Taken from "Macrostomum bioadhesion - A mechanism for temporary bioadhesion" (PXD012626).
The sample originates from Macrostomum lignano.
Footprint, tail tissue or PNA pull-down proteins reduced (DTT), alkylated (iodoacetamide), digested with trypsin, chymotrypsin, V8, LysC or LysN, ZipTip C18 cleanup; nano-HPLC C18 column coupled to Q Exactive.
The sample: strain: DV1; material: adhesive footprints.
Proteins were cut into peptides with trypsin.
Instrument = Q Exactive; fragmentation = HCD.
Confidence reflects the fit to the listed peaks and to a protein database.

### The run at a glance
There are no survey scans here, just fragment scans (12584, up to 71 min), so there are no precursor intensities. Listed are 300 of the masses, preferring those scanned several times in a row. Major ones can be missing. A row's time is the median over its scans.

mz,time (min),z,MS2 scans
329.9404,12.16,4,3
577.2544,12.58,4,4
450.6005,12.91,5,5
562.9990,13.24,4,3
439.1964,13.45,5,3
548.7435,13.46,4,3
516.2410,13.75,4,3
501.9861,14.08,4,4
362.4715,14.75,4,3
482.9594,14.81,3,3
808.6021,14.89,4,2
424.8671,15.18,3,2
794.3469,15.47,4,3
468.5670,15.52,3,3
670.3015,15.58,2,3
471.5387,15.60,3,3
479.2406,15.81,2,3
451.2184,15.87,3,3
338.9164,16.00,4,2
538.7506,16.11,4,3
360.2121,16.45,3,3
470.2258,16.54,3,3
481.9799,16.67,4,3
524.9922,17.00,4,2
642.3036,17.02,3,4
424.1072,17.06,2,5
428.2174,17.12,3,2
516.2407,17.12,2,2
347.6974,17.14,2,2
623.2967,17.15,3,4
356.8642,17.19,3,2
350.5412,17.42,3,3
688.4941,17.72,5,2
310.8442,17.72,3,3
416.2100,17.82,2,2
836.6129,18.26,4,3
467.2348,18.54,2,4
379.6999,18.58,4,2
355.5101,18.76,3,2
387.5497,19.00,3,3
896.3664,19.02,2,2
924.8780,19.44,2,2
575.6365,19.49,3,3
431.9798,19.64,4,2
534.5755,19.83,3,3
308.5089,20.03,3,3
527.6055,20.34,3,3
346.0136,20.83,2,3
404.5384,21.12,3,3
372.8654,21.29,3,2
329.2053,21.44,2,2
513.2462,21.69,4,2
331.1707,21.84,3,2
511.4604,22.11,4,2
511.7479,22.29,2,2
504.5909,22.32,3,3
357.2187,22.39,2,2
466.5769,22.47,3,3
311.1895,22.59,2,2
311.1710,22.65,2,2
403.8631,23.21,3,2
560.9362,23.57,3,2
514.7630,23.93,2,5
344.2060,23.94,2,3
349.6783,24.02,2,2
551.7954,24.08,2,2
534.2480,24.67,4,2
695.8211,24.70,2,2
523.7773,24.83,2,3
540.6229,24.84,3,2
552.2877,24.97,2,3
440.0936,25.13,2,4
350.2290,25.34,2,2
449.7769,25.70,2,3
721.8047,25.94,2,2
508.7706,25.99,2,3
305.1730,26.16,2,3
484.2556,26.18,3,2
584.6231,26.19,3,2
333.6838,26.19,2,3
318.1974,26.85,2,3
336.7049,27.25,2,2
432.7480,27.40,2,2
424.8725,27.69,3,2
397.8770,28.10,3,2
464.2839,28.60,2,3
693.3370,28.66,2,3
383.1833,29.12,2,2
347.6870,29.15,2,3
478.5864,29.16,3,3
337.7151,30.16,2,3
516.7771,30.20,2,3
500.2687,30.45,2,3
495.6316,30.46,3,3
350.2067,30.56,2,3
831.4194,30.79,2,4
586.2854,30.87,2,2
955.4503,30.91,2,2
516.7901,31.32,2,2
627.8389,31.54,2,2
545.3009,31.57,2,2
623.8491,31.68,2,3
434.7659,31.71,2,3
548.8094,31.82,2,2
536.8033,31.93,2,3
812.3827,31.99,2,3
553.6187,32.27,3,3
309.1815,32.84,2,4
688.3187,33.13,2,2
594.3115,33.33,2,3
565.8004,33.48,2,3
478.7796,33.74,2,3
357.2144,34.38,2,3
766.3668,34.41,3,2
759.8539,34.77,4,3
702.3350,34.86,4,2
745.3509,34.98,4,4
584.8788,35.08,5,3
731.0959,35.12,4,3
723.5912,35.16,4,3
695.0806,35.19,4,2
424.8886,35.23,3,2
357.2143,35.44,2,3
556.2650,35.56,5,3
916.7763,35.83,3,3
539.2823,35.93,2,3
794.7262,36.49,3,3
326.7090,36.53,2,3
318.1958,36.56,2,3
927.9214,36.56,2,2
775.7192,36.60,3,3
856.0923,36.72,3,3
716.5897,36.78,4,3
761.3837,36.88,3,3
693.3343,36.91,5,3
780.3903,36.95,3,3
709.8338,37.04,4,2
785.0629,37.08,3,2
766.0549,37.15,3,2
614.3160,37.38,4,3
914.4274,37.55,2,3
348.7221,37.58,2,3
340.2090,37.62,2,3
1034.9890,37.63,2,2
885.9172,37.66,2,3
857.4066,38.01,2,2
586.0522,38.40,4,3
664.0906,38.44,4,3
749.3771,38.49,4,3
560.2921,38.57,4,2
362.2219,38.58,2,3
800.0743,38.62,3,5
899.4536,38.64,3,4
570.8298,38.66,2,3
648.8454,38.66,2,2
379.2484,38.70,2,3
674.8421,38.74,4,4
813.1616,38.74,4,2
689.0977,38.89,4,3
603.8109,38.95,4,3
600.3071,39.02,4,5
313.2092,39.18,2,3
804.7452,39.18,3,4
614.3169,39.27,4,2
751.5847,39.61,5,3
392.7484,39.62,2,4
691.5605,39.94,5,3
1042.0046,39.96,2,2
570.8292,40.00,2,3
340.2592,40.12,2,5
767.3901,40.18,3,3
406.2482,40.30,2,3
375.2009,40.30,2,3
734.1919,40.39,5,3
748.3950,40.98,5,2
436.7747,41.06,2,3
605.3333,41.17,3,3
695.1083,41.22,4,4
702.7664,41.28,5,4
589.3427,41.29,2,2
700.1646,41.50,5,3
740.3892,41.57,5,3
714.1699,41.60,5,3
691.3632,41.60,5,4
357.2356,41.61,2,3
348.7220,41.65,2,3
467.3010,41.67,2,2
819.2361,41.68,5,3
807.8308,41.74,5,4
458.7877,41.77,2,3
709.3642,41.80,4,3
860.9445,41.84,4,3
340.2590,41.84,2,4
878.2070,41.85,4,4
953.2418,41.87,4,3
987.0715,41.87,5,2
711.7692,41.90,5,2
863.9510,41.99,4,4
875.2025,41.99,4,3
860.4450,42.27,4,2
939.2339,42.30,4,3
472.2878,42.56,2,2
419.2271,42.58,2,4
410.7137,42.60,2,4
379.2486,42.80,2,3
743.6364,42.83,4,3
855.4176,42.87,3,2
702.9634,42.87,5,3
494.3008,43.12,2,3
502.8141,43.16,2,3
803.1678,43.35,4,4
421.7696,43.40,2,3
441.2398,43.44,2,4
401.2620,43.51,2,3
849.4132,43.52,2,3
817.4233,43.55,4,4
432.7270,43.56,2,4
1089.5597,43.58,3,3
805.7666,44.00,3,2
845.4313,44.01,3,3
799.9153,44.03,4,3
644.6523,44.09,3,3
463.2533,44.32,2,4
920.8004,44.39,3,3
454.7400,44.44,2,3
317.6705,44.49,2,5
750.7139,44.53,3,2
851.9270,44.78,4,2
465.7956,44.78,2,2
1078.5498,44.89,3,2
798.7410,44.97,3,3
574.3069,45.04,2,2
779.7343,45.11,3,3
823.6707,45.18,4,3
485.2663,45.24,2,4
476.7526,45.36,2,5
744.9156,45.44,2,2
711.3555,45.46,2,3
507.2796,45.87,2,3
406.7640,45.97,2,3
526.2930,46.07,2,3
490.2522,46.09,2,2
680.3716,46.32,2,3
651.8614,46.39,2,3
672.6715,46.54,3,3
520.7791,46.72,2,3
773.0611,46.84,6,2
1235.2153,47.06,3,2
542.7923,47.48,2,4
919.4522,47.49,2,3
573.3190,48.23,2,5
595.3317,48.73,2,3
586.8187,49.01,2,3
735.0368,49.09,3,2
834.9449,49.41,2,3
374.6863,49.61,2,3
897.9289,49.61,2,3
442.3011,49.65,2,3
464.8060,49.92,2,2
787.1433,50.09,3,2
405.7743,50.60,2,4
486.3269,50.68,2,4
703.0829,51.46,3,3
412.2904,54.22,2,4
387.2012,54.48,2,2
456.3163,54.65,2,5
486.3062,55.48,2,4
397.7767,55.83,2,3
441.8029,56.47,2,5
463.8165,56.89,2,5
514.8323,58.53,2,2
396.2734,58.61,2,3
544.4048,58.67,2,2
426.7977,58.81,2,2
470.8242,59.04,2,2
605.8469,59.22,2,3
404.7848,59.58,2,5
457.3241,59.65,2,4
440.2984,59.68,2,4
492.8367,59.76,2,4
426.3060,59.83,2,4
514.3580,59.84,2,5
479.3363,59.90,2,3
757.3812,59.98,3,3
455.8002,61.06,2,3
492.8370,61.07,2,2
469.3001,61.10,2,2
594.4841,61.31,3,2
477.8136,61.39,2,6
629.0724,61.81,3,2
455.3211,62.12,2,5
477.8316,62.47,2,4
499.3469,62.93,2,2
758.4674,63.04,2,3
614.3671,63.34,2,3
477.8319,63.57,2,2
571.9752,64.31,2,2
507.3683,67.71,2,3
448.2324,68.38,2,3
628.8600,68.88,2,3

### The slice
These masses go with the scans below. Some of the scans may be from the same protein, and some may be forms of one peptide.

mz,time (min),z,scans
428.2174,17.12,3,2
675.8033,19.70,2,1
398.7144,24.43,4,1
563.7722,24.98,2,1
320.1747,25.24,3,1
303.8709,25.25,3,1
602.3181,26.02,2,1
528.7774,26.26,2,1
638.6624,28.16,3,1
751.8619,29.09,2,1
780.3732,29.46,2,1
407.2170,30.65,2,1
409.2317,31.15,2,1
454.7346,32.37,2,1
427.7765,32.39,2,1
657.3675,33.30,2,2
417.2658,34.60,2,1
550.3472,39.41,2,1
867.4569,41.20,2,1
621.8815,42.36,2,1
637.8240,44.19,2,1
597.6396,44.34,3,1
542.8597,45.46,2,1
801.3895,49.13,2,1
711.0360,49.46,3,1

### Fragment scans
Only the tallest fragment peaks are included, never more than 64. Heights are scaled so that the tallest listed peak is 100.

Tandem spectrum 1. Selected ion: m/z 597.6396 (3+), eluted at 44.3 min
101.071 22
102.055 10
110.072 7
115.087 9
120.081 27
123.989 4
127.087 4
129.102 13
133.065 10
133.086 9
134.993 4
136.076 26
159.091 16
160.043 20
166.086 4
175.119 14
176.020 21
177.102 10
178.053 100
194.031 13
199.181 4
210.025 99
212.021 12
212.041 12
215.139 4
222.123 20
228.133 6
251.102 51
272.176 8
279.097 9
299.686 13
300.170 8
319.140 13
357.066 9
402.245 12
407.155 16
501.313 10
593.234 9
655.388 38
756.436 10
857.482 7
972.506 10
What each peak is: 251.102 (a_2), 655.388 (y_6), 136.076 (immonium Y), 101.071 (immonium Q), 407.155 (b_3), 159.091 (immonium W), 175.119 (y_1), 299.686 (y_5 2+), 402.245 (y_3), 756.436 (y_7), 972.506 (y_9), 501.313 (y_4), 279.097 (b_2), 593.234 (b_4), 857.482 (y_8)
Assignment: DYQWLIDTTGPVNIR, firm
From: CUB domain-containing protein (BOX15_Mlig033186g1, A0A267GF93)

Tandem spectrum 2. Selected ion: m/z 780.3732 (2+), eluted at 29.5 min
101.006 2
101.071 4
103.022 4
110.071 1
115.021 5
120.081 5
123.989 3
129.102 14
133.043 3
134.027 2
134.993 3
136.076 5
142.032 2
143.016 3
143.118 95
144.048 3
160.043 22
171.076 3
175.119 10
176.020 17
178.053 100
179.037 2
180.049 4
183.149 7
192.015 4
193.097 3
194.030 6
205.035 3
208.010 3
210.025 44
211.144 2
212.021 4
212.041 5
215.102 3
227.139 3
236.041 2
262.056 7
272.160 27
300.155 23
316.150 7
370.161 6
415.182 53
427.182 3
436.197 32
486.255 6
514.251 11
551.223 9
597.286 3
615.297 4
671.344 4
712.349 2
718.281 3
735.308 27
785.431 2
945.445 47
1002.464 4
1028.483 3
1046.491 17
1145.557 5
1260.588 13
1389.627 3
What each peak is: 143.118 (a_1), 415.182 (b_3), 945.445 (y_8), 436.197 (y_3), 272.160 (a_2), 735.308 (y_6), 300.155 (b_2), 1046.491 (y_9), 1260.588 (y_11), 514.251 (b_4), 175.119 (y_1), 551.223 (y_4), 316.150 (int DVT), 183.149 (int PI-CO), 486.255 (a_4), 1145.557 (y_10), 615.297 (b_5), 1389.627 (y_12), 718.281 (y_6-NH3), 133.043 (immonium C(cam)), 215.102 (int DV), 597.286 (b_5-H2O), 1028.483 (y_9-H2O), 211.144 (int PI), 712.349 (b_6)
Assignment: (+57.02)-IEDVTPIPSDC(+57.02)TR, good
From: 40S ribosomal protein S14 (BOX15_Mlig021400g1, A0A267F6I6)

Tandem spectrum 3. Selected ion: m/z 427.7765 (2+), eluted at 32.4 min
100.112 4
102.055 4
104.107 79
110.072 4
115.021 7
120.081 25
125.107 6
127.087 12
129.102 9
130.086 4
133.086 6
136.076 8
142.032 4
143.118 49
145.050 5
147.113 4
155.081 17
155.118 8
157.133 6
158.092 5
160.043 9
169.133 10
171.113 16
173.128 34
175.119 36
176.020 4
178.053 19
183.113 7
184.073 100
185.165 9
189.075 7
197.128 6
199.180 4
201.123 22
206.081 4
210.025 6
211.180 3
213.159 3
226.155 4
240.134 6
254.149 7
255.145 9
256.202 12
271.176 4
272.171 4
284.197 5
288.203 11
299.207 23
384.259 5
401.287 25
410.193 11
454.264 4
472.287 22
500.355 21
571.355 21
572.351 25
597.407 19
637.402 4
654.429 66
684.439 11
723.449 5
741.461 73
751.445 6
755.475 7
What each peak is: 741.461 (y_7), 654.429 (y_6), 175.119 (y_1), 173.128 (a_2), 401.287 (y_3), 299.207 (y_5 2+), 201.123 (b_2), 500.355 (y_4), 597.407 (y_5), 288.203 (y_2), 183.113 (b_2-H2O), 254.149 (int GPV), 240.134 (b_3-H2O), 384.259 (y_3-NH3), 723.449 (y_7-H2O), 158.092 (y_1-NH3), 637.402 (y_6-NH3), 271.176 (y_2-NH3), 454.264 (b_5)
Assignment: LSGPVLLR, firm
From: CUB domain-containing protein (BOX15_Mlig033186g1, A0A267GF93)

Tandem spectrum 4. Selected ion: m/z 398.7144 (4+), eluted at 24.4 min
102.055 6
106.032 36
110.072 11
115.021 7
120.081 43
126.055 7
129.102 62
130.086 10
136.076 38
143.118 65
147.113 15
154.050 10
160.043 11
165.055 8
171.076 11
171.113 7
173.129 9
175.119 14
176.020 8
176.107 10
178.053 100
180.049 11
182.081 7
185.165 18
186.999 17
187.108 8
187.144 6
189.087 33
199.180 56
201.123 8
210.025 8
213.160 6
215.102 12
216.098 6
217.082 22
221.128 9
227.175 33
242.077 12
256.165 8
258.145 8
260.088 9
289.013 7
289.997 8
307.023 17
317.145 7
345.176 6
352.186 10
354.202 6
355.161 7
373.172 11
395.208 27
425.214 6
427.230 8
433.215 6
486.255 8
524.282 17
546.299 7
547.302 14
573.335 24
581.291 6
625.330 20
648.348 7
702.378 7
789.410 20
What each peak is: 143.118 (a_2), 120.081 (immonium F), 395.208 (b_7 2+), 789.410 (b_7), 175.119 (y_1), 258.145 (a_3), 546.299 (b_5), 171.113 (b_2), 702.378 (y_13-H2O 2+), 102.055 (immonium E), 433.215 (b_4)
Assignment: IGDFLDKGLSGGEKR, tentative
From: ABC transporter domain-containing protein (A0A1I8GFM7), if the peptide is right

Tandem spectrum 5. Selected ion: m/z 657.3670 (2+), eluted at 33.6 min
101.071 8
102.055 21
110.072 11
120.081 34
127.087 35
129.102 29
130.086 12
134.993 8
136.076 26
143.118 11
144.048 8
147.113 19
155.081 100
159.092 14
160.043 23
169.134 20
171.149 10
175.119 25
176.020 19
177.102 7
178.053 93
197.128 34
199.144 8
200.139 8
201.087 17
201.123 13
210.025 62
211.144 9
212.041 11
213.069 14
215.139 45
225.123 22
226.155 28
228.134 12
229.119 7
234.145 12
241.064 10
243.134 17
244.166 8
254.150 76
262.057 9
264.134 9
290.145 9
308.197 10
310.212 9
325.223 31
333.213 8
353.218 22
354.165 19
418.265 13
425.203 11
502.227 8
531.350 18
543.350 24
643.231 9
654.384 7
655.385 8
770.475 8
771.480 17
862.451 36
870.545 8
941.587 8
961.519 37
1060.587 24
What each peak is: 155.081 (b_2), 254.150 (b_3), 961.519 (y_9), 862.451 (y_8), 127.087 (a_2), 325.223 (a_4), 129.102 (y_1-H2O), 226.155 (a_3), 1060.587 (y_10), 353.218 (b_4), 102.055 (immonium E), 147.113 (y_1), 531.350 (y_5), 418.265 (y_4), 130.086 (y_1-NH3)
Assignment: GPVVVSEDLGTIK, firm
From: CUB domain-containing protein (BOX15_Mlig033186g1, A0A267GF93)

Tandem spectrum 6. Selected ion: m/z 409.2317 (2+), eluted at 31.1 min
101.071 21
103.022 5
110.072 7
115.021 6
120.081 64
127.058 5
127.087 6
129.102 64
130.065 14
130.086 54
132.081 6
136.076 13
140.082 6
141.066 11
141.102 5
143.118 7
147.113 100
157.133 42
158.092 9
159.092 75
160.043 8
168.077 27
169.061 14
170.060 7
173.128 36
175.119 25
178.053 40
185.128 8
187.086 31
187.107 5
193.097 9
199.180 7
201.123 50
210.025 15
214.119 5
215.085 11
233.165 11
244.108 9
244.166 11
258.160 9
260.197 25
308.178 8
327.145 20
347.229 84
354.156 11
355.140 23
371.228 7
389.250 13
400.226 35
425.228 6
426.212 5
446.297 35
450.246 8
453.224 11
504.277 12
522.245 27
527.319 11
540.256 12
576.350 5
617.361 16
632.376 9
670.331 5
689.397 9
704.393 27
What each peak is: 147.113 (y_1), 347.229 (y_3), 159.092 (immonium W), 129.102 (y_1-H2O), 130.086 (y_1-NH3), 201.123 (int SL), 173.128 (int SL-CO), 400.226 (precursor-H2O 2+), 446.297 (y_4), 168.077 (b_2-H2O), 260.197 (y_2), 355.140 (b_3-NH3), 101.071 (a_1), 169.061 (b_2-NH3), 540.256 (b_5-H2O), 453.224 (b_4-H2O), 354.156 (b_3-H2O), 632.376 (y_5), 689.397 (y_6), 244.108 (int GW), 158.092 (a_2), 308.178 (y_5-NH3 2+), 187.107 (int VS)
Assignment: QGWVSLK, firm
From: CUB domain-containing protein (BOX15_Mlig033186g1, A0A267GF93)

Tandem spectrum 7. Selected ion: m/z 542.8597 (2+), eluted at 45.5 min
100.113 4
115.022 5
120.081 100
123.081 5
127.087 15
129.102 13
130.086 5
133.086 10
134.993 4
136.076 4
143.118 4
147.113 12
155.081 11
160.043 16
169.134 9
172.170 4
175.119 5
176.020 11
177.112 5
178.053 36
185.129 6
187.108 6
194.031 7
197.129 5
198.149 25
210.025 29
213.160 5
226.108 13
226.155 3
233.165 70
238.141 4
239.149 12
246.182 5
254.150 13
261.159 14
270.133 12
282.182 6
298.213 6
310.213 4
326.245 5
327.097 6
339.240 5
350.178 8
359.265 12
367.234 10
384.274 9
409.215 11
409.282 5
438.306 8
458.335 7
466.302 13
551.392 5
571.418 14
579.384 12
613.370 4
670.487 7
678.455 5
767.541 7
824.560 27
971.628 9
What each peak is: 120.081 (immonium F), 233.165 (a_2), 824.560 (y_8), 127.087 (int GP-CO), 261.159 (b_2), 571.418 (y_5), 254.150 (int GPV), 129.102 (y_1-H2O), 359.265 (y_3), 147.113 (y_1), 155.081 (int GP), 367.234 (int GPVL), 384.274 (y_7 2+), 169.134 (int PV-CO), 971.628 (y_9), 458.335 (y_4), 670.487 (y_6), 767.541 (y_7), 213.160 (int VL), 197.129 (int PV), 130.086 (y_1-NH3), 246.182 (y_2), 326.245 (int LVL), 409.282 (int PVLV), 310.213 (int PVL)
Assignment: LFGPVLVLVK, firm
From: a variant or close relative of CUB domain-containing protein (BOX15_Mlig033186g1, A0A267GF93)

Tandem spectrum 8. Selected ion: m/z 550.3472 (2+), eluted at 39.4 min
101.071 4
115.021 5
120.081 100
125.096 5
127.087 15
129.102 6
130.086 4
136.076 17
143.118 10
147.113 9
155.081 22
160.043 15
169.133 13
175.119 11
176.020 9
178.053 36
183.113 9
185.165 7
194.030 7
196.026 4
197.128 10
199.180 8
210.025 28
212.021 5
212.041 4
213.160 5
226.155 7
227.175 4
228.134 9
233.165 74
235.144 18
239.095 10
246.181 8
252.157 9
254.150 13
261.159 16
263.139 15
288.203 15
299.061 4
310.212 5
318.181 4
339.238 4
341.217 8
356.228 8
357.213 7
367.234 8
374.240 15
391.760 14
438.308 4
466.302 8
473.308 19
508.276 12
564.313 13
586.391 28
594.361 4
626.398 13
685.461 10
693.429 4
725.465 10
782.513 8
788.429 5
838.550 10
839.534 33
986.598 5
What each peak is: 120.081 (immonium F), 233.165 (a_2), 839.534 (y_8), 586.391 (y_5), 155.081 (int GP), 473.308 (y_4), 261.159 (b_2), 374.240 (y_3), 127.087 (int GP-CO), 391.760 (y_7 2+), 254.150 (int GPV), 169.133 (int PV-CO), 685.461 (y_6), 197.128 (int PV), 228.134 (int VQ), 147.113 (y_1), 782.513 (y_7), 246.181 (y_2), 341.217 (int LVQ), 367.234 (int GPVL), 356.228 (y_3-H2O), 357.213 (y_3-NH3), 185.165 (int VL-CO), 129.102 (y_1-H2O), 310.212 (int PVL), 213.160 (int VL), 986.598 (y_9), 130.086 (y_1-NH3), 318.181 (b_3), 101.071 (immonium Q)
Assignment: LFGPVLVQVK, firm
From: a variant or close relative of CUB domain-containing protein (BOX15_Mlig033186g1, A0A267GF93)

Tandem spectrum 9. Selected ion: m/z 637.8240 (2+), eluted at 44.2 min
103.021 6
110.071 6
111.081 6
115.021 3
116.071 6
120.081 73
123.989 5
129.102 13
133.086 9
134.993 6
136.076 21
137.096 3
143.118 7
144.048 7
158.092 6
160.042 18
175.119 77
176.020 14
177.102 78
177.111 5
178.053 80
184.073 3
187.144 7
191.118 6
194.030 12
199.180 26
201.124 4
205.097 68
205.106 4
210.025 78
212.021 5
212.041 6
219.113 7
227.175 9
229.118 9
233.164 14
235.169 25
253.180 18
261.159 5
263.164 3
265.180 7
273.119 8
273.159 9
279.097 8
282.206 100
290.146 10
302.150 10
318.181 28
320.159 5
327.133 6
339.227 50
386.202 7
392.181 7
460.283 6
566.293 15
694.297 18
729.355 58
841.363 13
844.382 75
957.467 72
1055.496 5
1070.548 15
What each peak is: 177.102 (a_2), 175.119 (y_1), 844.382 (y_6), 120.081 (immonium F), 957.467 (y_7), 205.097 (b_2), 729.355 (y_5), 318.181 (b_3), 199.180 (int II-CO), 136.076 (immonium Y), 1070.548 (y_8), 566.293 (y_4), 233.164 (int FI-CO), 290.146 (y_2), 227.175 (int II), 229.118 (int ID), 273.119 (y_2-NH3), 279.097 (int DY), 392.181 (int IDY), 386.202 (y_3-NH3), 158.092 (y_1-NH3), 327.133 (int YY), 261.159 (int FI), 201.124 (int ID-CO)
Assignment: GFIIDYYLDR, firm
From: CUB domain-containing protein (BOX15_Mlig033186g1, A0A267GF93)

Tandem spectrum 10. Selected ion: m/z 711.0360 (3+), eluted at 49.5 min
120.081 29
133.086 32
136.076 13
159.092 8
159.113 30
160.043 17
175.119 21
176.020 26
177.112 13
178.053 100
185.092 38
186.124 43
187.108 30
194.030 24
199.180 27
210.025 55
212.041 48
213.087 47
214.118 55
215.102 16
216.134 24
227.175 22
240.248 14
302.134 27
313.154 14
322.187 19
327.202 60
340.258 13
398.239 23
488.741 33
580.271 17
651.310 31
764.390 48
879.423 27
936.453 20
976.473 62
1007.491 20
What each peak is: 976.473 (y_8), 764.390 (y_6), 488.741 (y_8 2+), 651.310 (y_5), 120.081 (immonium F), 199.180 (a_2), 879.423 (y_7), 227.175 (b_2), 175.119 (y_1), 322.187 (y_2), 580.271 (y_4), 340.258 (b_3)
Assignment: LLLATVDVDDVPDLAEEFR at M+1, firm
From: Thioredoxin domain-containing protein (BOX15_Mlig016216g1, A0A267E7M0)

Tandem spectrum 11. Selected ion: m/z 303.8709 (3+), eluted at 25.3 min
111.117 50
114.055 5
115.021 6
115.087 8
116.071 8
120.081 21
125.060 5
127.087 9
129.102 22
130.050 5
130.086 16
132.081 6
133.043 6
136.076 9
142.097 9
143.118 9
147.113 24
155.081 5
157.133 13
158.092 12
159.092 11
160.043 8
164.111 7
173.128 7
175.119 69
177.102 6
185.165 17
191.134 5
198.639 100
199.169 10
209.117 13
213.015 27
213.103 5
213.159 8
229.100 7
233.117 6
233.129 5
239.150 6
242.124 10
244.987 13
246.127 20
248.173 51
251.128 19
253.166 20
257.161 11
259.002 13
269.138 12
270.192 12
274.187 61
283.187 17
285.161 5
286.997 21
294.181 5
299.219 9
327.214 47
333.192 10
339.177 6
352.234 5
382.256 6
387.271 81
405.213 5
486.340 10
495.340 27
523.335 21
What each peak is: 387.271 (y_3), 175.119 (y_1), 274.187 (y_2), 327.214 (b_3), 495.340 (a_5), 523.335 (b_5), 253.166 (b_2-NH3), 270.192 (b_2), 158.092 (y_1-NH3), 257.161 (y_2-NH3), 486.340 (y_4), 127.087 (b_2-NH3 2+), 299.219 (a_3), 164.111 (b_3 2+)
Assignment: LRGPVLVR, firm
From: CUB domain-containing protein (BOX15_Mlig033186g1, A0A267GF93)

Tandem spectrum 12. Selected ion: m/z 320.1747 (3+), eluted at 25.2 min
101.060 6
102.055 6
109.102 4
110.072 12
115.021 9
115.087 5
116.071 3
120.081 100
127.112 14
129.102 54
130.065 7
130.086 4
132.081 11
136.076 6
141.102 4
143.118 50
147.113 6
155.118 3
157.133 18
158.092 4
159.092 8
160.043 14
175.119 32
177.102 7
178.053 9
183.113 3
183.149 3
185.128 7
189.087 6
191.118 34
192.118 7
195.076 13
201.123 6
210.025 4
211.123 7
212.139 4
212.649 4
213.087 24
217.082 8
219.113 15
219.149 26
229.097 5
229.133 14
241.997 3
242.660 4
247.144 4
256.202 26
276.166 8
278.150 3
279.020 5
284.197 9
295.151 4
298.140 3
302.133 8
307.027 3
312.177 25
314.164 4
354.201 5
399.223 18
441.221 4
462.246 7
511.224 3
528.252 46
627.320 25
What each peak is: 120.081 (immonium F), 528.252 (y_4), 175.119 (y_1), 312.177 (y_2), 627.320 (y_5), 157.133 (a_2), 110.072 (immonium H), 185.128 (b_2), 102.055 (immonium E), 158.092 (y_1-NH3), 314.164 (y_5 2+), 295.151 (y_2-NH3), 441.221 (y_3), 511.224 (y_4-NH3)
Assignment: LAFVSEHR, firm
From: CUB domain-containing protein (BOX15_Mlig033186g1, A0A267GF93)

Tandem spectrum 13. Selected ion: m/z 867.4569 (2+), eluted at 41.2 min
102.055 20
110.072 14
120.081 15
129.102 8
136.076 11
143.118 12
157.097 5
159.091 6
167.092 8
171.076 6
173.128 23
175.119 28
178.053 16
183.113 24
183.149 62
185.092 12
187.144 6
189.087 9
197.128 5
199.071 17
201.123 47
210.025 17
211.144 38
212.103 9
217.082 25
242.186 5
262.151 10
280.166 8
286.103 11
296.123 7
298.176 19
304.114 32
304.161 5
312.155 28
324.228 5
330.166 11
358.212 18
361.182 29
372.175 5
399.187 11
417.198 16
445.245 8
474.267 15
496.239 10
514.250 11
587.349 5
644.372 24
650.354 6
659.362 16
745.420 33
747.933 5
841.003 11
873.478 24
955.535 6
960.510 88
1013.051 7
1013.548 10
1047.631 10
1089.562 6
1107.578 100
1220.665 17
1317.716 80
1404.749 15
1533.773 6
What each peak is: 1107.578 (y_10), 960.510 (y_9), 1317.716 (y_12), 183.149 (int PI-CO), 201.123 (b_2), 211.144 (int PI), 745.420 (y_7), 304.114 (int SES), 361.182 (y_3), 312.155 (b_3-H2O), 175.119 (y_1), 217.082 (int SE), 873.478 (y_8), 183.113 (b_2-H2O), 644.372 (y_6), 173.128 (a_2), 102.055 (immonium E), 298.176 (int SPI), 358.212 (int PIF), 1220.665 (y_11), 199.071 (int SE-H2O), 659.362 (y_12 2+), 417.198 (b_4), 120.081 (immonium F), 474.267 (y_4), 1404.749 (y_13), 185.092 (int SP), 399.187 (b_4-H2O), 286.103 (int SES-H2O), 330.166 (b_3), 514.250 (b_5), 496.239 (b_5-H2O), 189.087 (int SE-CO), 280.166 (int SPI-H2O), 445.245 (int SPIF), 650.354 (y_12-H2O 2+), 1089.562 (y_10-H2O), 304.161 (y_2), 587.349 (y_5), 157.097 (int SP-CO)
Assignment: LSESPIFSQTGLLGER, firm
From: CUB domain-containing protein (BOX15_Mlig033186g1, A0A267GF93)

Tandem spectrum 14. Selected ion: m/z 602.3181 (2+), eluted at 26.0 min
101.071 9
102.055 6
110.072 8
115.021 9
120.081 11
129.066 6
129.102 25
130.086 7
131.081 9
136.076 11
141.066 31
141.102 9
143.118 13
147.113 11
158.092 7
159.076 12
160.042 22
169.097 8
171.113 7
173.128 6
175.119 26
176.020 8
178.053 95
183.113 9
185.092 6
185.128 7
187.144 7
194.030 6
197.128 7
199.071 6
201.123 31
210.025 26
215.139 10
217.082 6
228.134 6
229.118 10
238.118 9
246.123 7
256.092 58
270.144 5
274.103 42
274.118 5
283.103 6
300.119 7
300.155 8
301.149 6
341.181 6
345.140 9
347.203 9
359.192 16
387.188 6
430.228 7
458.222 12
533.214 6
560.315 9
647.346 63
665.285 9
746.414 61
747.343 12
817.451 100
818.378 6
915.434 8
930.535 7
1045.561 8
What each peak is: 817.451 (y_8), 647.346 (y_6), 746.414 (y_7), 256.092 (b_3-H2O), 274.103 (b_3), 201.123 (int DI-CO), 141.066 (b_2-H2O), 175.119 (y_1), 359.192 (a_4), 143.118 (int AV-CO), 159.076 (b_2), 458.222 (b_5), 229.118 (int DI), 347.203 (y_3), 560.315 (y_5), 131.081 (a_2), 300.155 (int DIA), 1045.561 (y_10), 930.535 (y_9), 430.228 (a_5), 185.128 (int IA), 158.092 (y_1-NH3), 171.113 (int AV), 217.082 (int TD), 301.149 (int VSN), 199.071 (int TD-H2O), 387.188 (b_4)
Assignment: GTDIAVSNVATR, firm
From: CUB domain-containing protein (BOX15_Mlig033186g1, A0A267GF93)

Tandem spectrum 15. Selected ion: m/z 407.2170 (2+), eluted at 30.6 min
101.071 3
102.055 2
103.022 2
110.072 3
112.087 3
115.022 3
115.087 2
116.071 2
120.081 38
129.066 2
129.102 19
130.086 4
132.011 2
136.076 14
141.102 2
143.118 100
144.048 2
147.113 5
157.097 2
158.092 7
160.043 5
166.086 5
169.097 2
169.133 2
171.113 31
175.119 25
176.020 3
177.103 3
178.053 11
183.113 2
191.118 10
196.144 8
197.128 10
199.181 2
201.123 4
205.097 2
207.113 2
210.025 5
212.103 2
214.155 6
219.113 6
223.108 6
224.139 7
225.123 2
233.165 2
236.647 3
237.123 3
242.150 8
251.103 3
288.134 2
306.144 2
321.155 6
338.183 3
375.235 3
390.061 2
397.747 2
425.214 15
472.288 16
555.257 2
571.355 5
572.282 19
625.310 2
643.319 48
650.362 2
What each peak is: 143.118 (a_2), 643.319 (y_5), 120.081 (immonium F), 171.113 (b_2), 175.119 (y_1), 572.282 (y_4), 425.214 (y_3), 136.076 (immonium Y), 191.118 (int AF-CO), 242.150 (b_3), 158.092 (y_1-NH3), 224.139 (b_3-H2O), 214.155 (a_3), 321.155 (y_2-NH3), 223.108 (int SY-CO), 219.113 (int AF), 251.103 (int SY), 338.183 (y_2), 112.087 (immonium R-NH3), 306.144 (int AFS), 288.134 (int AFS-H2O), 555.257 (y_4-NH3), 625.310 (y_5-H2O)
Assignment: GIAFSYR, firm
From: CUB domain-containing protein (BOX15_Mlig033186g1, A0A267GF93)

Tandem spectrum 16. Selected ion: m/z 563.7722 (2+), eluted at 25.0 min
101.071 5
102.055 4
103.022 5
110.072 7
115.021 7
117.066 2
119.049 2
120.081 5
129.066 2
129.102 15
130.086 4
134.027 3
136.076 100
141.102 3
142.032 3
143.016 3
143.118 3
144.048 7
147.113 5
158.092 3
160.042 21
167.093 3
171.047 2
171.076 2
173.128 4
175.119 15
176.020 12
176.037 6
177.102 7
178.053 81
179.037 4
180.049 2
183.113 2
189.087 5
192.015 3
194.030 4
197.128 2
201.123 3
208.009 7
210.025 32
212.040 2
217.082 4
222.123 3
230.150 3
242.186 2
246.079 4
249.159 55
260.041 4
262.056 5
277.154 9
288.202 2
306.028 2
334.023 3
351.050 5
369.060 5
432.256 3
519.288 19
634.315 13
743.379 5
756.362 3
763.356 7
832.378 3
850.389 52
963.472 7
What each peak is: 136.076 (immonium Y), 249.159 (a_2), 850.389 (y_8), 519.288 (y_5), 175.119 (y_1), 634.315 (y_6), 277.154 (b_2), 963.472 (y_9), 763.356 (y_7), 189.087 (int SE-CO), 217.082 (int SE), 102.055 (immonium E), 173.128 (int LS-CO), 832.378 (y_8-H2O), 201.123 (int LS), 158.092 (y_1-NH3), 432.256 (y_4), 288.202 (y_2), 183.113 (int LS-H2O)
Assignment: YLSEDSGSLR, firm
From: CUB domain-containing protein (BOX15_Mlig033186g1, A0A267GF93)

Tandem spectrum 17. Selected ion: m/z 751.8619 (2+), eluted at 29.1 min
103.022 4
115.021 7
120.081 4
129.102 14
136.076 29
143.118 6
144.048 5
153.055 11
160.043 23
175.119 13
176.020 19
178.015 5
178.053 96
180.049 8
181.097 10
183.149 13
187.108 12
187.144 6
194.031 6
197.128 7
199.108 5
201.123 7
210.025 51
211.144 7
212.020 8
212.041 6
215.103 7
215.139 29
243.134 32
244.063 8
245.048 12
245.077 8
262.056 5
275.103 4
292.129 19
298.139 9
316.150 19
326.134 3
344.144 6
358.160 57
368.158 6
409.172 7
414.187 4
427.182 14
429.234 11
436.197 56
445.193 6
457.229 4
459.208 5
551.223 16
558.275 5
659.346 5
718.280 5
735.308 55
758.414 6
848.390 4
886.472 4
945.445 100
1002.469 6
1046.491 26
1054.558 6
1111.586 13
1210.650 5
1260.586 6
Compared with scan 2, the neutral mass is about 57.02 Da lighter. Shared peaks include scan 2's y_1, y_3, y_4, y_6, y_8, y_9 and y_11. Moved by the same mass: scan 2's b_2 to 243.134, b_3 to 358.160, b_4 to 457.229, b_5 to 558.275.
What each peak is: 945.445 (y_8), 358.160 (b_3), 436.197 (y_3), 735.308 (y_6), 243.134 (b_2), 215.139 (a_2), 1046.491 (y_9), 316.150 (int DVT), 551.223 (y_4), 175.119 (y_1), 183.149 (int PI-CO), 187.108 (int DV-CO), 429.234 (a_4), 181.097 (int TP-H2O), 298.139 (int DVT-H2O), 245.077 (int ED), 211.144 (int PI), 215.103 (int DV), 201.123 (int VT), 368.158 (y_6 2+), 445.193 (int EDVT), 1260.586 (y_11), 344.144 (int EDV), 558.275 (b_5), 199.108 (int TP), 718.280 (y_6-NH3), 848.390 (y_7), 457.229 (b_4), 326.134 (int EDV-H2O)
Assignment: IEDVTPIPSDC(+57.02)TR, firm
From: 40S ribosomal protein S14 (BOX15_Mlig021400g1, A0A267F6I6)

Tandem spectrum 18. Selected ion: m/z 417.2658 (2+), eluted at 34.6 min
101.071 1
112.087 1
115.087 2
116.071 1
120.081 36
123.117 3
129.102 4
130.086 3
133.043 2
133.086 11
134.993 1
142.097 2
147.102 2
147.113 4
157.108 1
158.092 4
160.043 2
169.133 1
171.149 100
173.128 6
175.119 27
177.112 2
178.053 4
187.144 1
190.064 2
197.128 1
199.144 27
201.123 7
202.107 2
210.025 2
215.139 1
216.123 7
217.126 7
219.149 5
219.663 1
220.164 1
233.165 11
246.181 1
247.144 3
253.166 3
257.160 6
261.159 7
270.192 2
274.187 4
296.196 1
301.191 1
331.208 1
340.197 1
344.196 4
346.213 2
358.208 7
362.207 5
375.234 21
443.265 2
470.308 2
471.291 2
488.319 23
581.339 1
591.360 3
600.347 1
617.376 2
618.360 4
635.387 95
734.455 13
What each peak is: 171.149 (a_2), 635.387 (y_5), 120.081 (immonium F), 199.144 (b_2), 175.119 (y_1), 488.319 (y_4), 375.234 (y_3), 734.455 (y_6), 233.165 (int FL-CO), 358.208 (y_3-NH3), 201.123 (int TV), 261.159 (int FL), 257.160 (y_2-NH3), 173.128 (int TV-CO), 362.207 (int FLT), 219.149 (int VF-CO), 344.196 (int FLT-H2O), 158.092 (y_1-NH3), 618.360 (y_5-NH3), 274.187 (y_2), 247.144 (int VF), 617.376 (y_5-H2O), 470.308 (y_4-H2O), 346.213 (b_3), 471.291 (y_4-NH3), 112.087 (immonium R-NH3), 197.128 (int LT-H2O), 215.139 (int LT), 187.144 (int LT-CO), 157.108 (y_1-H2O)
Assignment: VVFLTVR, firm
From: CUB domain-containing protein (BOX15_Mlig033186g1, A0A267GF93)

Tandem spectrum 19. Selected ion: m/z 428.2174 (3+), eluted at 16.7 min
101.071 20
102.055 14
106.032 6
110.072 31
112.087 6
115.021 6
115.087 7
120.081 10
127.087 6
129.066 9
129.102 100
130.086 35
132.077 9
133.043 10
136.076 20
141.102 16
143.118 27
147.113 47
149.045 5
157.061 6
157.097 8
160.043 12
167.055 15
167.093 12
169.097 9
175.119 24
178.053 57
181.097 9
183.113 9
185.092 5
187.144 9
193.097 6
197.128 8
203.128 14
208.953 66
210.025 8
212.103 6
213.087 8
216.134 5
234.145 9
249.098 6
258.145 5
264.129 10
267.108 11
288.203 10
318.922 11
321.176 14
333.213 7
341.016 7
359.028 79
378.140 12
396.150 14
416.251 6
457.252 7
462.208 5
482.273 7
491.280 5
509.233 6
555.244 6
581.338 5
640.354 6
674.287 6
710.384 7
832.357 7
What each peak is: 129.102 (y_1-H2O), 147.113 (y_1), 130.086 (y_1-NH3), 110.072 (immonium H), 101.071 (immonium Q), 102.055 (a_1), 396.150 (b_3), 378.140 (b_3-H2O), 267.108 (b_2), 333.213 (y_3), 249.098 (b_2-H2O), 509.233 (b_4)
Assignment: EHELANQQSVK, good
From: Dynein regulatory complex subunit 4 (A0A1I8INC5)

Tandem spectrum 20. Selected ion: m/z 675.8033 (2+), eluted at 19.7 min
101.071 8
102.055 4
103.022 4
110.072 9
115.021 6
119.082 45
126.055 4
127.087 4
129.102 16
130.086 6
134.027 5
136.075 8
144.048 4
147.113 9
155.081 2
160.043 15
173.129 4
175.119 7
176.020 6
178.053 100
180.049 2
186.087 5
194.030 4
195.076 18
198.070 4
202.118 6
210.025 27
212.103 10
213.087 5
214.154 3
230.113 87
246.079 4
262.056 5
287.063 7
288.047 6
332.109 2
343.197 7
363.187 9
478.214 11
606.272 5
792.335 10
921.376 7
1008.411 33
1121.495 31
What each peak is: 230.113 (b_2), 1008.411 (y_9), 1121.495 (y_10), 129.102 (y_1-H2O), 478.214 (y_4), 212.103 (b_2-H2O), 792.335 (y_7), 147.113 (y_1), 363.187 (y_3), 101.071 (immonium Q), 921.376 (y_8), 343.197 (b_3), 202.118 (a_2), 130.086 (y_1-NH3), 606.272 (y_5), 213.087 (b_2-NH3), 102.055 (immonium E), 332.109 (int SED)
Assignment: TQLSEDAQDSEK, firm
From: CUB domain-containing protein (BOX15_Mlig033186g1, A0A267GF93)

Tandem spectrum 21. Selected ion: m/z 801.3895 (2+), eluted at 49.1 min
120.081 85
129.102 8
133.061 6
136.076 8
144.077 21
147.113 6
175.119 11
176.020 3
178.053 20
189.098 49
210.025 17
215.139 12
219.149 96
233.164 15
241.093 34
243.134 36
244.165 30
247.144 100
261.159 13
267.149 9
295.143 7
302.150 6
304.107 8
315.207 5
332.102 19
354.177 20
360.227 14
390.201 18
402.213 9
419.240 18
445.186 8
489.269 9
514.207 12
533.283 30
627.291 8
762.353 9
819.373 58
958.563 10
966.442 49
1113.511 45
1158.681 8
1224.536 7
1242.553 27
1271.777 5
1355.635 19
What each peak is: 247.144 (b_2), 219.149 (a_2), 120.081 (immonium F), 819.373 (y_7), 966.442 (y_8), 1113.511 (y_9), 243.134 (int LE), 533.283 (y_4), 1242.553 (y_10), 1355.635 (y_11), 419.240 (y_3), 390.201 (int FLE), 233.164 (int FL-CO), 360.227 (b_3), 261.159 (int FL), 215.139 (int LE-CO), 175.119 (y_1), 267.149 (int FF-CO), 489.269 (b_4), 402.213 (y_3-NH3), 762.353 (y_6), 1224.536 (y_10-H2O), 295.143 (int FF)
Assignment: VFLEFFGNDNPFR, firm
From: Uncharacterized protein (BOX15_Mlig016125g1, A0A267F615)

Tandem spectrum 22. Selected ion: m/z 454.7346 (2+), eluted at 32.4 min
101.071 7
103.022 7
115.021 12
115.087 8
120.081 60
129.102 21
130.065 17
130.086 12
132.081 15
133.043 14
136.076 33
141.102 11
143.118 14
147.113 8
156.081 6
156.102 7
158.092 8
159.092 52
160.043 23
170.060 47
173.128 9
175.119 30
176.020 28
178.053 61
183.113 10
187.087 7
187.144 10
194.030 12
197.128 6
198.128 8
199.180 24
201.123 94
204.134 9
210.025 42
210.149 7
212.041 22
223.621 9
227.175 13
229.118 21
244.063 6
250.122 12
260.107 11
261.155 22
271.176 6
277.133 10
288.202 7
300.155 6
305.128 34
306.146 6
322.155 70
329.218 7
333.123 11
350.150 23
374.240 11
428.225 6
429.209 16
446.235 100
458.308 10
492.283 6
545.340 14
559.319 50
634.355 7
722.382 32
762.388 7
What each peak is: 446.235 (y_4), 322.155 (a_2), 159.092 (immonium W), 559.319 (y_5), 136.076 (immonium Y), 722.382 (y_6), 175.119 (y_1), 350.150 (b_2), 429.209 (y_4-NH3), 223.621 (y_4 2+), 158.092 (y_1-NH3), 428.225 (y_4-H2O)
Assignment: WYIPSSR, good
From: CUB domain-containing protein (BOX15_Mlig033186g1, A0A267GF93)

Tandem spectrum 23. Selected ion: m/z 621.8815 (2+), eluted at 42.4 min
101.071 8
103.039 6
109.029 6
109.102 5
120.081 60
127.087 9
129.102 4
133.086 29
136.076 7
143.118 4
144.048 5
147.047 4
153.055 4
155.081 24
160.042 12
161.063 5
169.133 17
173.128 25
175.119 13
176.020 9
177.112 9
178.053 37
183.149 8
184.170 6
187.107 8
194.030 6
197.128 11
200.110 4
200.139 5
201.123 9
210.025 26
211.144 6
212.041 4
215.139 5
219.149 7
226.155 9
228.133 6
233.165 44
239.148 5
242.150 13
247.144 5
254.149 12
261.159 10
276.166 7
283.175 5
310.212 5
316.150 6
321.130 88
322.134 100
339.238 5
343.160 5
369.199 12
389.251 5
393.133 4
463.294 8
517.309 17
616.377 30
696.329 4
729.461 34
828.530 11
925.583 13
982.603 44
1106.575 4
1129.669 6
What each peak is: 120.081 (immonium F), 233.165 (a_2), 982.603 (y_9), 729.461 (y_6), 616.377 (y_5), 517.309 (y_4), 175.119 (y_1), 925.583 (y_8), 254.149 (int GPV), 828.530 (y_7), 261.159 (b_2), 463.294 (y_8 2+), 101.071 (immonium Q), 276.166 (y_2), 1129.669 (y_10), 310.212 (int PVL), 389.251 (y_3)
Assignment: LFGPVLVQITR, firm
From: CUB domain-containing protein (BOX15_Mlig033186g1, A0A267GF93)

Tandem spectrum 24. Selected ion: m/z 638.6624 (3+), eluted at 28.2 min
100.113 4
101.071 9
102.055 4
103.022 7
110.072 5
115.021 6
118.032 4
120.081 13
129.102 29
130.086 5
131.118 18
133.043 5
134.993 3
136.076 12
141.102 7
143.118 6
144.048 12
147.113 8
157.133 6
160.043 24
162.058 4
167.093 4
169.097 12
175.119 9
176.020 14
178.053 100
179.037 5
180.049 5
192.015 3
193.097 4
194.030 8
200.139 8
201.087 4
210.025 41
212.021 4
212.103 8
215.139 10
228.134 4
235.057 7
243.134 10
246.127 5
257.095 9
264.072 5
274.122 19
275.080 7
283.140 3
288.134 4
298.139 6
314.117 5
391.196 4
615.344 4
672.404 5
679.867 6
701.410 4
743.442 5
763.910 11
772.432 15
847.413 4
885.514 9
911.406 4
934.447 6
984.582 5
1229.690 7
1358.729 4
What each peak is: 129.102 (y_1-H2O), 274.122 (b_2), 772.432 (y_7), 763.910 (y_15 2+), 885.514 (y_8), 147.113 (y_1), 1229.690 (y_12), 679.867 (y_13 2+), 133.043 (immonium C(cam)), 130.086 (y_1-NH3), 246.127 (a_2), 984.582 (y_9), 102.055 (immonium E), 1358.729 (y_13), 615.344 (y_12 2+)
Assignment: LC(+57.02)NPAEGSTVLPRPSSTK, good
From: CUB domain-containing protein (BOX15_Mlig033186g1, A0A267GF93)

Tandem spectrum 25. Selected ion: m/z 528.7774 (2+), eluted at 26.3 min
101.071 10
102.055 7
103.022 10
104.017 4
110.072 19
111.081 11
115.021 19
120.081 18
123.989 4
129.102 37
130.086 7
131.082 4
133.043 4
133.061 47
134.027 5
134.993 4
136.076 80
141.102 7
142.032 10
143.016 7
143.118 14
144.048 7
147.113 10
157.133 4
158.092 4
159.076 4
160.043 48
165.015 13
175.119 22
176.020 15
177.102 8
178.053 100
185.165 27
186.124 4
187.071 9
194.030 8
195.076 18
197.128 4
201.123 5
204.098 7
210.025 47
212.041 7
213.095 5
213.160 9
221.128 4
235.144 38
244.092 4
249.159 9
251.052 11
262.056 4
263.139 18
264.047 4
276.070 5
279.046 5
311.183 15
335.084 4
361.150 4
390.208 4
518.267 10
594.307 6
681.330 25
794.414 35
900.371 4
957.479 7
What each peak is: 136.076 (immonium Y), 235.144 (a_2), 794.414 (y_6), 681.330 (y_5), 175.119 (y_1), 263.139 (b_2), 101.071 (immonium Q), 518.267 (y_4), 957.479 (y_7), 158.092 (y_1-NH3), 390.208 (y_3)
Assignment: VYLYQNTR, firm
From: CUB domain-containing protein (BOX15_Mlig033186g1, A0A267GF93)

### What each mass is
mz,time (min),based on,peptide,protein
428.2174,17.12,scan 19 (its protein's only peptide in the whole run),EHELANQQSVK,Dynein regulatory complex subunit 4 (A0A1I8INC5) (rests on one peptide)
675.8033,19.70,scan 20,TQLSEDAQDSEK,CUB domain-containing protein (A0A267GF93)
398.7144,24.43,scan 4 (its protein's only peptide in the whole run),IGDFLDKGLSGGEKR (only a guess),"ABC transporter domain-containing protein (A0A1I8GFM7), if the peptide is right (rests on one peptide)"
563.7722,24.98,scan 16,YLSEDSGSLR,CUB domain-containing protein (A0A267GF93)
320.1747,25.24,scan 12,LAFVSEHR,CUB domain-containing protein (A0A267GF93)
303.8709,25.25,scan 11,LRGPVLVR,CUB domain-containing protein (A0A267GF93)
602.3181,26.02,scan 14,GTDIAVSNVATR,CUB domain-containing protein (A0A267GF93)
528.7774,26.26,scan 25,VYLYQNTR,CUB domain-containing protein (A0A267GF93)
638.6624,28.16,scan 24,LC(+57.02)NPAEGSTVLPRPSSTK,CUB domain-containing protein (A0A267GF93)
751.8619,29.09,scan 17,IEDVTPIPSDC(+57.02)TR,40S ribosomal protein S14 (A0A267F6I6)
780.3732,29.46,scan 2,(+57.02)-IEDVTPIPSDC(+57.02)TR,40S ribosomal protein S14 (A0A267F6I6)
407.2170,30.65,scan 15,GIAFSYR,CUB domain-containing protein (A0A267GF93)
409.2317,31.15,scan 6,QGWVSLK,CUB domain-containing protein (A0A267GF93)
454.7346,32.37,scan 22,WYIPSSR,CUB domain-containing protein (A0A267GF93)
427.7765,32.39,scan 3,LSGPVLLR,CUB domain-containing protein (A0A267GF93)
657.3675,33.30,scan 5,GPVVVSEDLGTIK,CUB domain-containing protein (A0A267GF93)
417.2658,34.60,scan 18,VVFLTVR,CUB domain-containing protein (A0A267GF93)
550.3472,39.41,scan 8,LFGPVLVQVK,a variant or close relative of CUB domain-containing protein (A0A267GF93)
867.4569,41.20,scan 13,LSESPIFSQTGLLGER,CUB domain-containing protein (A0A267GF93)
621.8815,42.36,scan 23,LFGPVLVQITR,CUB domain-containing protein (A0A267GF93)
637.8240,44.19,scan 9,GFIIDYYLDR,CUB domain-containing protein (A0A267GF93)
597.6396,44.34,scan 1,DYQWLIDTTGPVNIR,CUB domain-containing protein (A0A267GF93)
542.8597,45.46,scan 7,LFGPVLVLVK,a variant or close relative of CUB domain-containing protein (A0A267GF93)
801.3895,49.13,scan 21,VFLEFFGNDNPFR,Uncharacterized protein (A0A267F615)
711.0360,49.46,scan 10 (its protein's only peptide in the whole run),LLLATVDVDDVPDLAEEFR at M+1,Thioredoxin domain-containing protein (A0A267E7M0) (rests on one peptide)

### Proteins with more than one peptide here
- Scans 1, 3, 5, 6, 7, 8, 9, 11, 12, 13, 14, 15, 16, 18, 20, 22, 23, 24 and 25: 19 peptides of CUB domain-containing protein (BOX15_Mlig033186g1, A0A267GF93) or of its close relatives.